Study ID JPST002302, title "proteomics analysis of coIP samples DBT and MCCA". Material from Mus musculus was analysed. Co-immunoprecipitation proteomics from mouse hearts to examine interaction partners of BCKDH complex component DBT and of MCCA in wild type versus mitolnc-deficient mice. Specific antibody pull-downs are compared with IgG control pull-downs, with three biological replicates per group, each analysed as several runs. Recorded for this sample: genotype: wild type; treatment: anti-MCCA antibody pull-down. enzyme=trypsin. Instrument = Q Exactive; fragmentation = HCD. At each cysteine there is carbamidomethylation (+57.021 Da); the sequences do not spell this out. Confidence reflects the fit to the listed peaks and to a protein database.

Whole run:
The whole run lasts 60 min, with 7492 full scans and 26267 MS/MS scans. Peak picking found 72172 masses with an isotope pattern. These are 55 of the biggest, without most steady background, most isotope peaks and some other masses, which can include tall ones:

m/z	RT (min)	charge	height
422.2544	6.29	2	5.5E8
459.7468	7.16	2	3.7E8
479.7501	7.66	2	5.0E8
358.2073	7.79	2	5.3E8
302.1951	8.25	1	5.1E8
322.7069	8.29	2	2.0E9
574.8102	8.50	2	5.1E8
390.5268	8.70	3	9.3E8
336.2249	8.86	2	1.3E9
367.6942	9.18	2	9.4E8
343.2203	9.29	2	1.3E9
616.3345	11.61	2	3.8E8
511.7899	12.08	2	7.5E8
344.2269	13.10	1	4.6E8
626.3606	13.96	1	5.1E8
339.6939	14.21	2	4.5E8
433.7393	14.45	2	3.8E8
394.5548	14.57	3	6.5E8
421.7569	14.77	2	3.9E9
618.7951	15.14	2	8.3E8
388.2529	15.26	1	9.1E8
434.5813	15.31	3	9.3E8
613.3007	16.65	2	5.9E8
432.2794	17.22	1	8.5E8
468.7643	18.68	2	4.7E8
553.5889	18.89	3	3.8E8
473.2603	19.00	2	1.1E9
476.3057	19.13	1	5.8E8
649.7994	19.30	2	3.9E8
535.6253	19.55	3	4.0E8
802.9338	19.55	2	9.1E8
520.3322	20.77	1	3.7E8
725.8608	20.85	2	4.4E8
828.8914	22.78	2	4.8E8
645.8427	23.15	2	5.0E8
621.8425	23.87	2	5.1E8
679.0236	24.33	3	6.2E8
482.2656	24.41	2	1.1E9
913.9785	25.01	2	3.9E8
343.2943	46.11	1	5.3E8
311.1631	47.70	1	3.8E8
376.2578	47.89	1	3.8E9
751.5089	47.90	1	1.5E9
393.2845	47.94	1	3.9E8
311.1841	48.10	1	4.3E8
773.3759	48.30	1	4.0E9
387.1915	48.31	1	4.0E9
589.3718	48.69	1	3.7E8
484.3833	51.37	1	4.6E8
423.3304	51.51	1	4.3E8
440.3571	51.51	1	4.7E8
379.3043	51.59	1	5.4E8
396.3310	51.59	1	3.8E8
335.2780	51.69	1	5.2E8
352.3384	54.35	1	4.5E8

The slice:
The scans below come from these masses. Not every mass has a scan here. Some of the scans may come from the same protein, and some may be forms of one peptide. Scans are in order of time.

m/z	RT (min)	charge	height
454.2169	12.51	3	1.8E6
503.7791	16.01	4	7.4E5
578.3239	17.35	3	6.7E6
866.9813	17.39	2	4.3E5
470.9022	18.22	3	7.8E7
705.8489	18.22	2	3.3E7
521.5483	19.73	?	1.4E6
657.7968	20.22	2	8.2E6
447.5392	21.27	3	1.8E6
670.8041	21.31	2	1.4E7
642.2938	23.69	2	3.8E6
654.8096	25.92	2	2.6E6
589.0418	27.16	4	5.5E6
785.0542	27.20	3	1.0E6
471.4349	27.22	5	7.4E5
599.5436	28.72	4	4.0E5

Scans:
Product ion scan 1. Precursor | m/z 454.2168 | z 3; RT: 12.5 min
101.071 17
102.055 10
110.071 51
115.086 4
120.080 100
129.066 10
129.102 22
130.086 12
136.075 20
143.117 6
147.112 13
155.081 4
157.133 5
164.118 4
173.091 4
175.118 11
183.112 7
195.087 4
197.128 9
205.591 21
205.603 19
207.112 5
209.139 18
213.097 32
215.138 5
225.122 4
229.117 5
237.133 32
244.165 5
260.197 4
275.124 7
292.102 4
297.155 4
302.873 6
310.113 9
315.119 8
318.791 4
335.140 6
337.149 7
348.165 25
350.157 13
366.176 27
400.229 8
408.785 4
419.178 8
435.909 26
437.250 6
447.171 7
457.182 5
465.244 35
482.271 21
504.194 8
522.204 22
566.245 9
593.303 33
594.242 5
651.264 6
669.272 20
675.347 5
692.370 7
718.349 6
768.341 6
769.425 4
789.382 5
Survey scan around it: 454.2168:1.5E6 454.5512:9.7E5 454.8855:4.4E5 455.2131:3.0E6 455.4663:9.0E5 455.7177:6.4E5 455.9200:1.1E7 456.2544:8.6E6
Match: HVEVQVFGDHHG, very high, 99%
From: Methylcrotonoyl-CoA carboxylase subunit alpha, mitochondrial (Mccc1, Q99MR8)
Fragment annotation: {"101.07": "Q immonium", "102.06": "E immonium", "110.07": "H immonium", "120.08": "F immonium", "195.09": "y2-H2O", "209.14": "a2", "213.10": "y2", "229.12": "int. VE", "237.13": "b2", "275.12": "int. HH", "297.16": "b5++", "310.11": "int. GDH", "335.14": "y6++", "348.17": "b3-H2O", "350.16": "y3", "366.18": "b3", "437.25": "a4", "447.17": "y4-H2O", "457.18": "int. FGDH", "465.24": "b4", "504.19": "y5-H2O", "522.20": "y5", "593.30": "b5", "651.26": "y6-H2O", "669.27": "y6", "675.35": "b6-NH3", "692.37": "b6", "768.34": "y7"}

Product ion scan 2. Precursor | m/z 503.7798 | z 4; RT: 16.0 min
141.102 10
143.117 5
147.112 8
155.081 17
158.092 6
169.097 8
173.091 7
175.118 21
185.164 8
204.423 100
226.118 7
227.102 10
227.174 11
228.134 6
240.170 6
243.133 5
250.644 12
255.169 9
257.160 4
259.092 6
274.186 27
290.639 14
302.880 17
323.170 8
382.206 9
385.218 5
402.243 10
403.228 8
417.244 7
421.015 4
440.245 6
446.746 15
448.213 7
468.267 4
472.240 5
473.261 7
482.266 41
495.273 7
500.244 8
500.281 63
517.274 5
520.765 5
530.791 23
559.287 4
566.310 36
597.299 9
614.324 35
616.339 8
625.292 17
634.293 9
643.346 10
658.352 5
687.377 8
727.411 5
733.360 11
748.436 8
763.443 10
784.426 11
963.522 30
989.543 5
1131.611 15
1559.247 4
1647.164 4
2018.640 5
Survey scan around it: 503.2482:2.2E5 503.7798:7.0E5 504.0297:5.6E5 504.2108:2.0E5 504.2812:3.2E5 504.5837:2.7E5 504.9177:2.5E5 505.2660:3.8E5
Match: HQK[+14.0157]IIEEAPAPGINPEVR, low, 50%; else HQKIIE[+14.0157]EAPAPGINPEVR, very low, 30%
The fragments leave the site open.
From: Methylcrotonoyl-CoA carboxylase subunit alpha, mitochondrial (Mccc1, Q99MR8)
Fragment annotation for the leading candidate: {"141.10": "int. AP-CO", "155.08": "int. PG", "158.09": "y1-NH3", "169.10": "int. AP", "175.12": "y1", "226.12": "int. APG", "227.10": "int. PE", "227.17": "int. II", "228.13": "int. IN", "243.13": "int. IE", "250.64": "y4++", "257.16": "y2-NH3", "259.09": "int. EE", "274.19": "y2", "323.17": "int. PAPG", "382.21": "int. PGIN", "385.22": "y3-H2O", "403.23": "y3", "446.75": "b7++", "473.26": "b8-H2O++", "482.27": "b8++", "500.28": "y4", "530.79": "b9++", "566.31": "b10++", "597.30": "y5-NH3", "614.32": "y5", "643.35": "b12++", "727.41": "y6", "763.44": "b6", "784.43": "y7", "963.52": "b8", "1131.61": "b10"}

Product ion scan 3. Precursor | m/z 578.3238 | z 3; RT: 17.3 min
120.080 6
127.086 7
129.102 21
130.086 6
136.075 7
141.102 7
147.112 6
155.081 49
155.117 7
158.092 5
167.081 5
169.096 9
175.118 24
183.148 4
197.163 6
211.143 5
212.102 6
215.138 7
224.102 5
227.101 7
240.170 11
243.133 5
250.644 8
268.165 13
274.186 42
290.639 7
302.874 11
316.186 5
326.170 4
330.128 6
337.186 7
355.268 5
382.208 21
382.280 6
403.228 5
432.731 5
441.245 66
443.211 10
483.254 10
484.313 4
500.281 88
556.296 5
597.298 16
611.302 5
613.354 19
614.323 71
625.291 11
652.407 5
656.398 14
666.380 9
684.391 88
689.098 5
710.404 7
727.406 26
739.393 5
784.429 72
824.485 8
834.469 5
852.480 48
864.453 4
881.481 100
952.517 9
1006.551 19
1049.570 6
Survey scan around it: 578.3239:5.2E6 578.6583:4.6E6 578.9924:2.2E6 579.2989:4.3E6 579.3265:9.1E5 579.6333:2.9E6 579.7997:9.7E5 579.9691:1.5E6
Match: KIIEEAPAPGINPEVR, very high, 99%
From: Methylcrotonoyl-CoA carboxylase subunit alpha, mitochondrial (Mccc1, Q99MR8)
Fragment annotation: {"127.09": "int. PG-CO", "141.10": "int. AP-CO", "155.08": "int. PG", "158.09": "y1-NH3", "169.10": "int. AP", "175.12": "y1", "212.10": "int. NP", "215.14": "int. IE-CO", "227.10": "int. PE", "243.13": "int. IE", "250.64": "y4++", "268.17": "int. PGI", "274.19": "y2", "326.17": "int. PEV", "330.13": "int. EEA", "337.19": "int. APAP", "355.27": "b3", "382.21": "int. PGIN", "403.23": "y3", "432.73": "y8-NH3++", "441.25": "y8++", "443.21": "int. IEEA", "483.25": "y4-NH3", "484.31": "b4", "500.28": "y4", "597.30": "y5-NH3", "613.35": "b5", "614.32": "y5", "656.40": "a6", "666.38": "b6-H2O", "684.39": "b6", "727.41": "y6", "784.43": "y7", "824.49": "a8", "834.47": "b8-H2O", "852.48": "b8", "864.45": "y8-NH3", "881.48": "y8", "952.52": "y9", "1006.55": "b10", "1049.57": "y10"}

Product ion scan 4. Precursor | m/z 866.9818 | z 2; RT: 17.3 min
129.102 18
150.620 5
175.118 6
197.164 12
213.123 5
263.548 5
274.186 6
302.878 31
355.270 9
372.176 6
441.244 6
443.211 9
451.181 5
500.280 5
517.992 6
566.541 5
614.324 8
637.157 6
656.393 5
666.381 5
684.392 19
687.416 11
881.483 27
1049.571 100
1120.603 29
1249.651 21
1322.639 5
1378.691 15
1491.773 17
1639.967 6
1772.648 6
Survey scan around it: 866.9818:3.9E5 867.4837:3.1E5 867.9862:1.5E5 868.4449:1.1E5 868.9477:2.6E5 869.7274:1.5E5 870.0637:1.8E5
The same neutral mass as scan 3, at another charge and at about the same time. Recurring here: scan 3's b6, y1, y2, y4, y5, y8, y8++ and y10.
Match: KIIEEAPAPGINPEVR, very high, 99%
From: Methylcrotonoyl-CoA carboxylase subunit alpha, mitochondrial (Mccc1, Q99MR8)
Fragment annotation: {"175.12": "y1", "274.19": "y2", "355.27": "b3", "372.18": "int. IEE", "441.24": "y8++", "443.21": "int. IEEA", "500.28": "y4", "614.32": "y5", "656.39": "a6", "666.38": "b6-H2O", "684.39": "b6", "881.48": "y8", "1049.57": "y10", "1120.60": "y11", "1249.65": "y12", "1378.69": "y13", "1491.77": "y14"}

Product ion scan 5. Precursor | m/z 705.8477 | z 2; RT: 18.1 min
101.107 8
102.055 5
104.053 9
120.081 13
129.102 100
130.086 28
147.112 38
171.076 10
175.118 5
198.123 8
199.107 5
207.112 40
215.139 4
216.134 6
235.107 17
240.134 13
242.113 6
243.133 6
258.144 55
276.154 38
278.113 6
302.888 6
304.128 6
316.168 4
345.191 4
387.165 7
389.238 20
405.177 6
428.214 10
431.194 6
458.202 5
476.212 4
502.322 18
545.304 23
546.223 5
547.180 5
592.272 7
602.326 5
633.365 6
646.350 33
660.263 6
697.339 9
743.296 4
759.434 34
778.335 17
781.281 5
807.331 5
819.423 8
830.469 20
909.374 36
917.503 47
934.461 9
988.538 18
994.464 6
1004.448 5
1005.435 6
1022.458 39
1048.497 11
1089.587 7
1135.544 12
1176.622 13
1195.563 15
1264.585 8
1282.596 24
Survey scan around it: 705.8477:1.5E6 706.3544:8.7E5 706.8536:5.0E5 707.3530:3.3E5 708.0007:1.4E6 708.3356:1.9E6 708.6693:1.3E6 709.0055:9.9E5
Match: KSFNDDAMLIEK, very high, 99%
From: Methylcrotonoyl-CoA carboxylase subunit alpha, mitochondrial (Mccc1, Q99MR8)
Fragment annotation: {"101.11": "a1", "102.06": "E immonium", "104.05": "M immonium", "120.08": "F immonium", "129.10": "y1-H2O", "130.09": "y1-NH3", "147.11": "y1", "198.12": "b2-H2O", "199.11": "b2-NH3", "207.11": "int. SF-CO", "215.14": "int. IE-CO", "216.13": "b2", "235.11": "int. SF", "243.13": "int. IE", "258.14": "y2-H2O", "276.15": "y2", "316.17": "int. AML", "345.19": "b3-H2O", "389.24": "y3", "431.19": "int. DAML", "502.32": "y4", "592.27": "b5", "633.37": "y5", "697.34": "p-NH3++", "778.34": "b7", "819.42": "y7", "909.37": "b8", "934.46": "y8", "994.46": "a9", "1004.45": "b9-H2O", "1005.44": "b9-NH3", "1022.46": "b9", "1048.50": "y9", "1135.54": "b10", "1195.56": "y10", "1264.59": "b11", "1282.60": "y11"}

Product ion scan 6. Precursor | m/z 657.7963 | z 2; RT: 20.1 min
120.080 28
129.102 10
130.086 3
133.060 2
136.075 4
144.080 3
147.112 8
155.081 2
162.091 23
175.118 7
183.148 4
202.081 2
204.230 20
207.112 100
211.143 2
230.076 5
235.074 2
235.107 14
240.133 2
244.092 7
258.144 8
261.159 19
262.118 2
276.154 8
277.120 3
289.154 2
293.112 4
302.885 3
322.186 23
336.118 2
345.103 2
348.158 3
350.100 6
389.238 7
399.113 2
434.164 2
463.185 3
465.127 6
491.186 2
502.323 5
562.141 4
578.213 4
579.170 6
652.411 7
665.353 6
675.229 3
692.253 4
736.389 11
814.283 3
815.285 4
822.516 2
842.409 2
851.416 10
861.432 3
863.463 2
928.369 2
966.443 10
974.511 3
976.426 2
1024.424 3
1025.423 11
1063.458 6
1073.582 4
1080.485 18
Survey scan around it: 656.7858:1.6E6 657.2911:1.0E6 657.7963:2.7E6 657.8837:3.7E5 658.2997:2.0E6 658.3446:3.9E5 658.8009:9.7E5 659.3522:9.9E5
Against scan 5, this peptide measures about 96.10 Da lighter. The peaks in common include scan 5's y1, y2, y3 and y4.
Match: SFNDDAM[+31.9898]LIEK, high, 90%
From: Methylcrotonoyl-CoA carboxylase subunit alpha, mitochondrial (Mccc1, Q99MR8)
Fragment annotation: {"120.08": "F immonium", "129.10": "y1-H2O", "130.09": "y1-NH3", "147.11": "y1", "202.08": "int. ND-CO", "207.11": "a2", "230.08": "int. ND", "235.07": "int. AM[+31.9898]", "235.11": "b2", "258.14": "y2-H2O", "262.12": "int. FN", "276.15": "y2", "277.12": "int. M[+31.9898]L", "345.10": "int. NDD", "348.16": "int. AM[+31.9898]L", "350.10": "int. DAM[+31.9898]", "389.24": "y3", "463.19": "int. DAM[+31.9898]L", "465.13": "int. DDAM[+31.9898]", "502.32": "y4", "665.35": "y5", "736.39": "y6", "851.42": "y7", "966.44": "y8", "1063.46": "y9-NH3", "1080.49": "y9"}

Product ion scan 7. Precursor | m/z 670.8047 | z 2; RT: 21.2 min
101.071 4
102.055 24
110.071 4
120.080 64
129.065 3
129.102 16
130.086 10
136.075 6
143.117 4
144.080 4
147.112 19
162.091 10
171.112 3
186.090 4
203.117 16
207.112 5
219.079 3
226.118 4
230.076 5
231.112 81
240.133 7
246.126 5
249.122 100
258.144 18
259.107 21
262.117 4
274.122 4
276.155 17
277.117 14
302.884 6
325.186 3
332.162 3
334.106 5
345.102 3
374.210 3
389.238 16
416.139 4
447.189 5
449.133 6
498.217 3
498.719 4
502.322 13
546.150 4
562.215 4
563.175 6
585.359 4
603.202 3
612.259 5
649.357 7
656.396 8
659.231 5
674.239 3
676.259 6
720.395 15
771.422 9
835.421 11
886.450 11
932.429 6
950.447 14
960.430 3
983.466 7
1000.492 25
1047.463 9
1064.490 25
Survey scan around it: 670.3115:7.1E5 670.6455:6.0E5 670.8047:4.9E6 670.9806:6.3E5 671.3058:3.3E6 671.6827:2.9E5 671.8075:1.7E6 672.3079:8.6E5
Relative to scan 6, this peptide measures about 26.02 Da heavier. Shared peaks include scan 6's y1, y2, y3 and y4.
Match: [+42.0106]-SFNDDAM[+15.9949]LIEK, high, 85%
From: Methylcrotonoyl-CoA carboxylase subunit alpha, mitochondrial (Mccc1, Q99MR8)
Fragment annotation: {"102.06": "a1", "120.08": "F immonium", "129.10": "y1-H2O", "130.09": "y1-NH3", "147.11": "y1", "219.08": "int. AM[+15.9949]", "230.08": "int. ND", "249.12": "a2", "258.14": "y2-H2O", "259.11": "b2-H2O", "262.12": "int. FN", "276.16": "y2", "277.12": "b2", "325.19": "y5++", "332.16": "int. AM[+15.9949]L", "334.11": "int. DAM[+15.9949]", "345.10": "int. NDD", "374.21": "int. M[+15.9949]LI", "389.24": "y3", "416.14": "int. NDDA", "447.19": "int. DAM[+15.9949]L", "449.13": "int. DDAM[+15.9949]", "502.32": "y4", "585.36": "y5-CH4SO", "603.20": "b5-H2O", "649.36": "y5", "656.40": "y6-CH4SO", "674.24": "b6-H2O", "720.40": "y6", "771.42": "y7-CH4SO", "835.42": "y7", "886.45": "y8-CH4SO", "932.43": "y8-H2O", "950.45": "y8", "1000.49": "y9-CH4SO", "1064.49": "y9"}

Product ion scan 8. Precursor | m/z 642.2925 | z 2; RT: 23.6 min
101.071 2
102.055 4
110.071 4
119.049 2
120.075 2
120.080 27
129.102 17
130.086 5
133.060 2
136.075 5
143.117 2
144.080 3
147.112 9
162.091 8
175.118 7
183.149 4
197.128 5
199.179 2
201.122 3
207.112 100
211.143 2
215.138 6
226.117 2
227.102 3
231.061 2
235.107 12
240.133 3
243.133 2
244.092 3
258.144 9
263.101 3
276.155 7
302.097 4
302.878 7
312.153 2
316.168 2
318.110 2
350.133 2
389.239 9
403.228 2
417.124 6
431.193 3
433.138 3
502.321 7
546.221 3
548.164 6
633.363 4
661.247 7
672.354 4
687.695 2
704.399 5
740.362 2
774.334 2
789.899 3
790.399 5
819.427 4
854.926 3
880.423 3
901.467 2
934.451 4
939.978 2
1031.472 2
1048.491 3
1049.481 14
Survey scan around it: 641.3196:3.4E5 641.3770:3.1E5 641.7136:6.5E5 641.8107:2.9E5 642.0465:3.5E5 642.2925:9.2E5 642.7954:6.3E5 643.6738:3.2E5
Against scan 6, the neutral mass is about 31.01 Da lighter. Recurring here: scan 6's b2, y1, y2, y3 and y4. Shifted by that mass: scan 6's y9 to 1049.48.
Match: SFN[+0.9840]DDAMLIEK, very high, 99%
From: Methylcrotonoyl-CoA carboxylase subunit alpha, mitochondrial (Mccc1, Q99MR8)
Fragment annotation: {"102.06": "E immonium", "120.08": "F immonium", "129.10": "y1-H2O", "130.09": "y1-NH3", "147.11": "y1", "207.11": "a2", "215.14": "int. IE-CO", "231.06": "int. N[+0.9840]D", "235.11": "b2", "243.13": "int. IE", "258.14": "y2-H2O", "263.10": "int. FN[+0.9840]", "276.16": "y2", "302.10": "int. DDA", "316.17": "int. AML", "318.11": "int. DAM", "350.13": "b3", "389.24": "y3", "417.12": "int. N[+0.9840]DDA", "431.19": "int. DAML", "433.14": "int. DDAM", "502.32": "y4", "633.36": "y5", "704.40": "y6", "819.43": "y7", "934.45": "y8", "1031.47": "y9-H2O", "1049.48": "y9"}

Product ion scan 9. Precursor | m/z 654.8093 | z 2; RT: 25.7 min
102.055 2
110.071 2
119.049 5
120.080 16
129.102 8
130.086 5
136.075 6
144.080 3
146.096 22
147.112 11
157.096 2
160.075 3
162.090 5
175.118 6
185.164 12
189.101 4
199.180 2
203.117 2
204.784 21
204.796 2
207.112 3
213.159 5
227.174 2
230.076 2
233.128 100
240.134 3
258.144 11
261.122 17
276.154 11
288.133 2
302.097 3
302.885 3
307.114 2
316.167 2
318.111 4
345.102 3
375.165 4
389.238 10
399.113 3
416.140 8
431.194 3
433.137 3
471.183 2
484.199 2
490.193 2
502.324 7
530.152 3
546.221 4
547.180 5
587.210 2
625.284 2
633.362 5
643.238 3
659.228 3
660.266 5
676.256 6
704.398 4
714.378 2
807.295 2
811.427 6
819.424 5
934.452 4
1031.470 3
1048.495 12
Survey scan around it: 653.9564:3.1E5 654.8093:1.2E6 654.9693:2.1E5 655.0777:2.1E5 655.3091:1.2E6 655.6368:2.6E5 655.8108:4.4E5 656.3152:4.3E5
Relative to scan 6, this peptide measures about 5.97 Da lighter. Recurring here: that scan's y1, y2, y3 and y4.
Match: [+26.0157]-SFNDDAMLIEK, moderate, 75%
From: Methylcrotonoyl-CoA carboxylase subunit alpha, mitochondrial (Mccc1, Q99MR8), if the peptide is right
Fragment annotation: {"102.06": "E immonium", "120.08": "F immonium", "129.10": "y1-H2O", "130.09": "y1-NH3", "147.11": "y1", "199.18": "int. LI-CO", "227.17": "int. LI", "230.08": "int. ND", "233.13": "a2", "258.14": "y2-H2O", "261.12": "b2", "276.15": "y2", "302.10": "int. DDA", "316.17": "int. AML", "318.11": "int. DAM", "345.10": "int. NDD", "375.17": "b3", "389.24": "y3", "416.14": "int. NDDA", "431.19": "int. DAML", "433.14": "int. DDAM", "490.19": "b4", "502.32": "y4", "587.21": "b5-H2O", "633.36": "y5", "659.23": "b6-NH3", "676.26": "b6", "704.40": "y6", "807.30": "b7", "819.42": "y7", "934.45": "y8", "1031.47": "y9-NH3", "1048.50": "y9"}

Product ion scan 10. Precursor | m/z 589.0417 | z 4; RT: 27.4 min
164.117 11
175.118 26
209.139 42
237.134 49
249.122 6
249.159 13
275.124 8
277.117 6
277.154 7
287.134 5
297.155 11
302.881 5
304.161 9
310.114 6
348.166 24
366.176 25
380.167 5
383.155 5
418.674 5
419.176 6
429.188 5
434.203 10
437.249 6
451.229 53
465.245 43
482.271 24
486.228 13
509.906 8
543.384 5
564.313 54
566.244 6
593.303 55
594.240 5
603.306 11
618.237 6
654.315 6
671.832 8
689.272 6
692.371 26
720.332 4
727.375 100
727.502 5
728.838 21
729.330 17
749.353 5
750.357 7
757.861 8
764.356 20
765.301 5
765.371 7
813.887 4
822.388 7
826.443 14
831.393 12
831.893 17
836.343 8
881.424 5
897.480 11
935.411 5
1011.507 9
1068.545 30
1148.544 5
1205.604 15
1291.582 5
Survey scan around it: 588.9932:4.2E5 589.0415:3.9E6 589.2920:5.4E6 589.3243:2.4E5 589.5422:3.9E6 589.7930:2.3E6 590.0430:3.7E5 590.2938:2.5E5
Relative to scan 1, the neutral mass is about 992.51 Da heavier. The peaks in common include that scan's b2, b3, b4, b5, b5++ and b6. Moved by the same mass, divided by the ion's charge: that scan's y2 to 1205.60 (y10 here), y6++ to 831.39 (y14++ here).
Match: HVEVQVFGDHHGNAVYLFER, very high, 99%
From: Methylcrotonoyl-CoA carboxylase subunit alpha, mitochondrial (Mccc1, Q99MR8)
Fragment annotation: {"175.12": "y1", "209.14": "a2", "237.13": "b2", "249.12": "int. FE-CO", "249.16": "int. YL-CO", "275.12": "int. HH", "277.12": "int. FE", "277.15": "int. YL", "287.13": "y2-NH3", "297.16": "b5++", "304.16": "y2", "310.11": "int. GDH", "348.17": "b3-H2O", "366.18": "b3", "380.17": "int. HGNA", "434.20": "y3-NH3", "437.25": "a4", "451.23": "y3", "465.25": "b4", "486.23": "b13+++", "509.91": "b14+++", "564.31": "y4", "593.30": "b5", "603.31": "y10++", "671.83": "y11++", "692.37": "b6", "727.38": "y5", "728.84": "b13++", "757.86": "y13++", "764.36": "b14++", "813.89": "b15++", "822.39": "y14-H2O++", "826.44": "y6", "831.39": "y14++", "831.89": "y14++ isotope", "897.48": "y7", "1068.55": "y9", "1148.54": "b10", "1205.60": "y10"}

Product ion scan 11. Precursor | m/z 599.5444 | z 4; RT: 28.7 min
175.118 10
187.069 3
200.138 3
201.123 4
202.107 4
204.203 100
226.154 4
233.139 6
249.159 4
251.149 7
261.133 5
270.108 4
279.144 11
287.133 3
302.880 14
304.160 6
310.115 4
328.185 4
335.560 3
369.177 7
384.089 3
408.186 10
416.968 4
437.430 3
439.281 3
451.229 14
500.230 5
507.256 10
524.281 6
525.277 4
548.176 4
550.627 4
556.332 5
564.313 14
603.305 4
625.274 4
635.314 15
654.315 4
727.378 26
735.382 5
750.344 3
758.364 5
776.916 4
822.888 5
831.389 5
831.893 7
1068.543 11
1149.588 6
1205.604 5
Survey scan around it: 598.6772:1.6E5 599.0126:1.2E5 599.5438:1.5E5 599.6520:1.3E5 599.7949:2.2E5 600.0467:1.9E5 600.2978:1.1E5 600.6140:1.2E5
Compared with scan 10, the neutral mass is about 42.01 Da heavier. Recurring here: that scan's y2, y3, y4, y5, y9, y10, y10++ and y14++. Moved by the same mass, divided by the ion's charge: that scan's b2 to 279.14, b3 to 408.19, b4 to 507.26, b5 to 635.31, b13+++ to 500.23.
Match: [+42.0106]-HVEVQVFGDHHGNAVYLFER, high, 90%
From: Methylcrotonoyl-CoA carboxylase subunit alpha, mitochondrial (Mccc1, Q99MR8)
Fragment annotation: {"175.12": "y1", "251.15": "a2", "261.13": "b2-H2O", "279.14": "b2", "287.13": "y2-NH3", "304.16": "y2", "310.12": "int. GDH", "328.19": "int. VEV", "408.19": "b3", "451.23": "y3", "500.23": "b13+++", "507.26": "b4", "564.31": "y4", "603.31": "y10++", "635.31": "b5", "727.38": "y5", "831.39": "y14++", "831.89": "y14++ isotope", "1068.54": "y9", "1205.60": "y10"}

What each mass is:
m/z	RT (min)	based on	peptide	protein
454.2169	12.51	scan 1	HVEVQVFGDHHG	Mccc1
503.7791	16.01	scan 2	HQK[+14.0157]IIEEAPAPGINPEVR (site uncertain)	Mccc1
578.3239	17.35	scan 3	KIIEEAPAPGINPEVR	Mccc1
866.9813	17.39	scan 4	KIIEEAPAPGINPEVR	Mccc1
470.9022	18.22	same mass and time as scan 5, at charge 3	KSFNDDAMLIEK	Mccc1
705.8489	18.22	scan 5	KSFNDDAMLIEK	Mccc1
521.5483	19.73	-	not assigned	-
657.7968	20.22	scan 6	SFNDDAM[+31.9898]LIEK	Mccc1
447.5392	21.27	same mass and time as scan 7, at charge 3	[+42.0106]-SFNDDAM[+15.9949]LIEK	Mccc1
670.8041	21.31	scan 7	[+42.0106]-SFNDDAM[+15.9949]LIEK	Mccc1
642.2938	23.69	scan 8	SFN[+0.9840]DDAMLIEK	Mccc1
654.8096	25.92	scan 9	[+26.0157]-SFNDDAMLIEK (uncertain)	Mccc1, if the peptide is right
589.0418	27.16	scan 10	HVEVQVFGDHHGNAVYLFER	Mccc1
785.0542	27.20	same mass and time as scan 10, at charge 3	HVEVQVFGDHHGNAVYLFER	Mccc1
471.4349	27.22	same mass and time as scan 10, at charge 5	HVEVQVFGDHHGNAVYLFER	Mccc1
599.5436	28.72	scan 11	[+42.0106]-HVEVQVFGDHHGNAVYLFER	Mccc1

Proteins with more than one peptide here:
- Scans 1, 2, 3, 4, 5, 6, 7, 8, 10 and 11: 6 peptides of Methylcrotonoyl-CoA carboxylase subunit alpha, mitochondrial (Mccc1, Q99MR8). These scans cover residues 233-244, 251-270 and 278-295 of its 717 residues. Scan 9 may belong here too.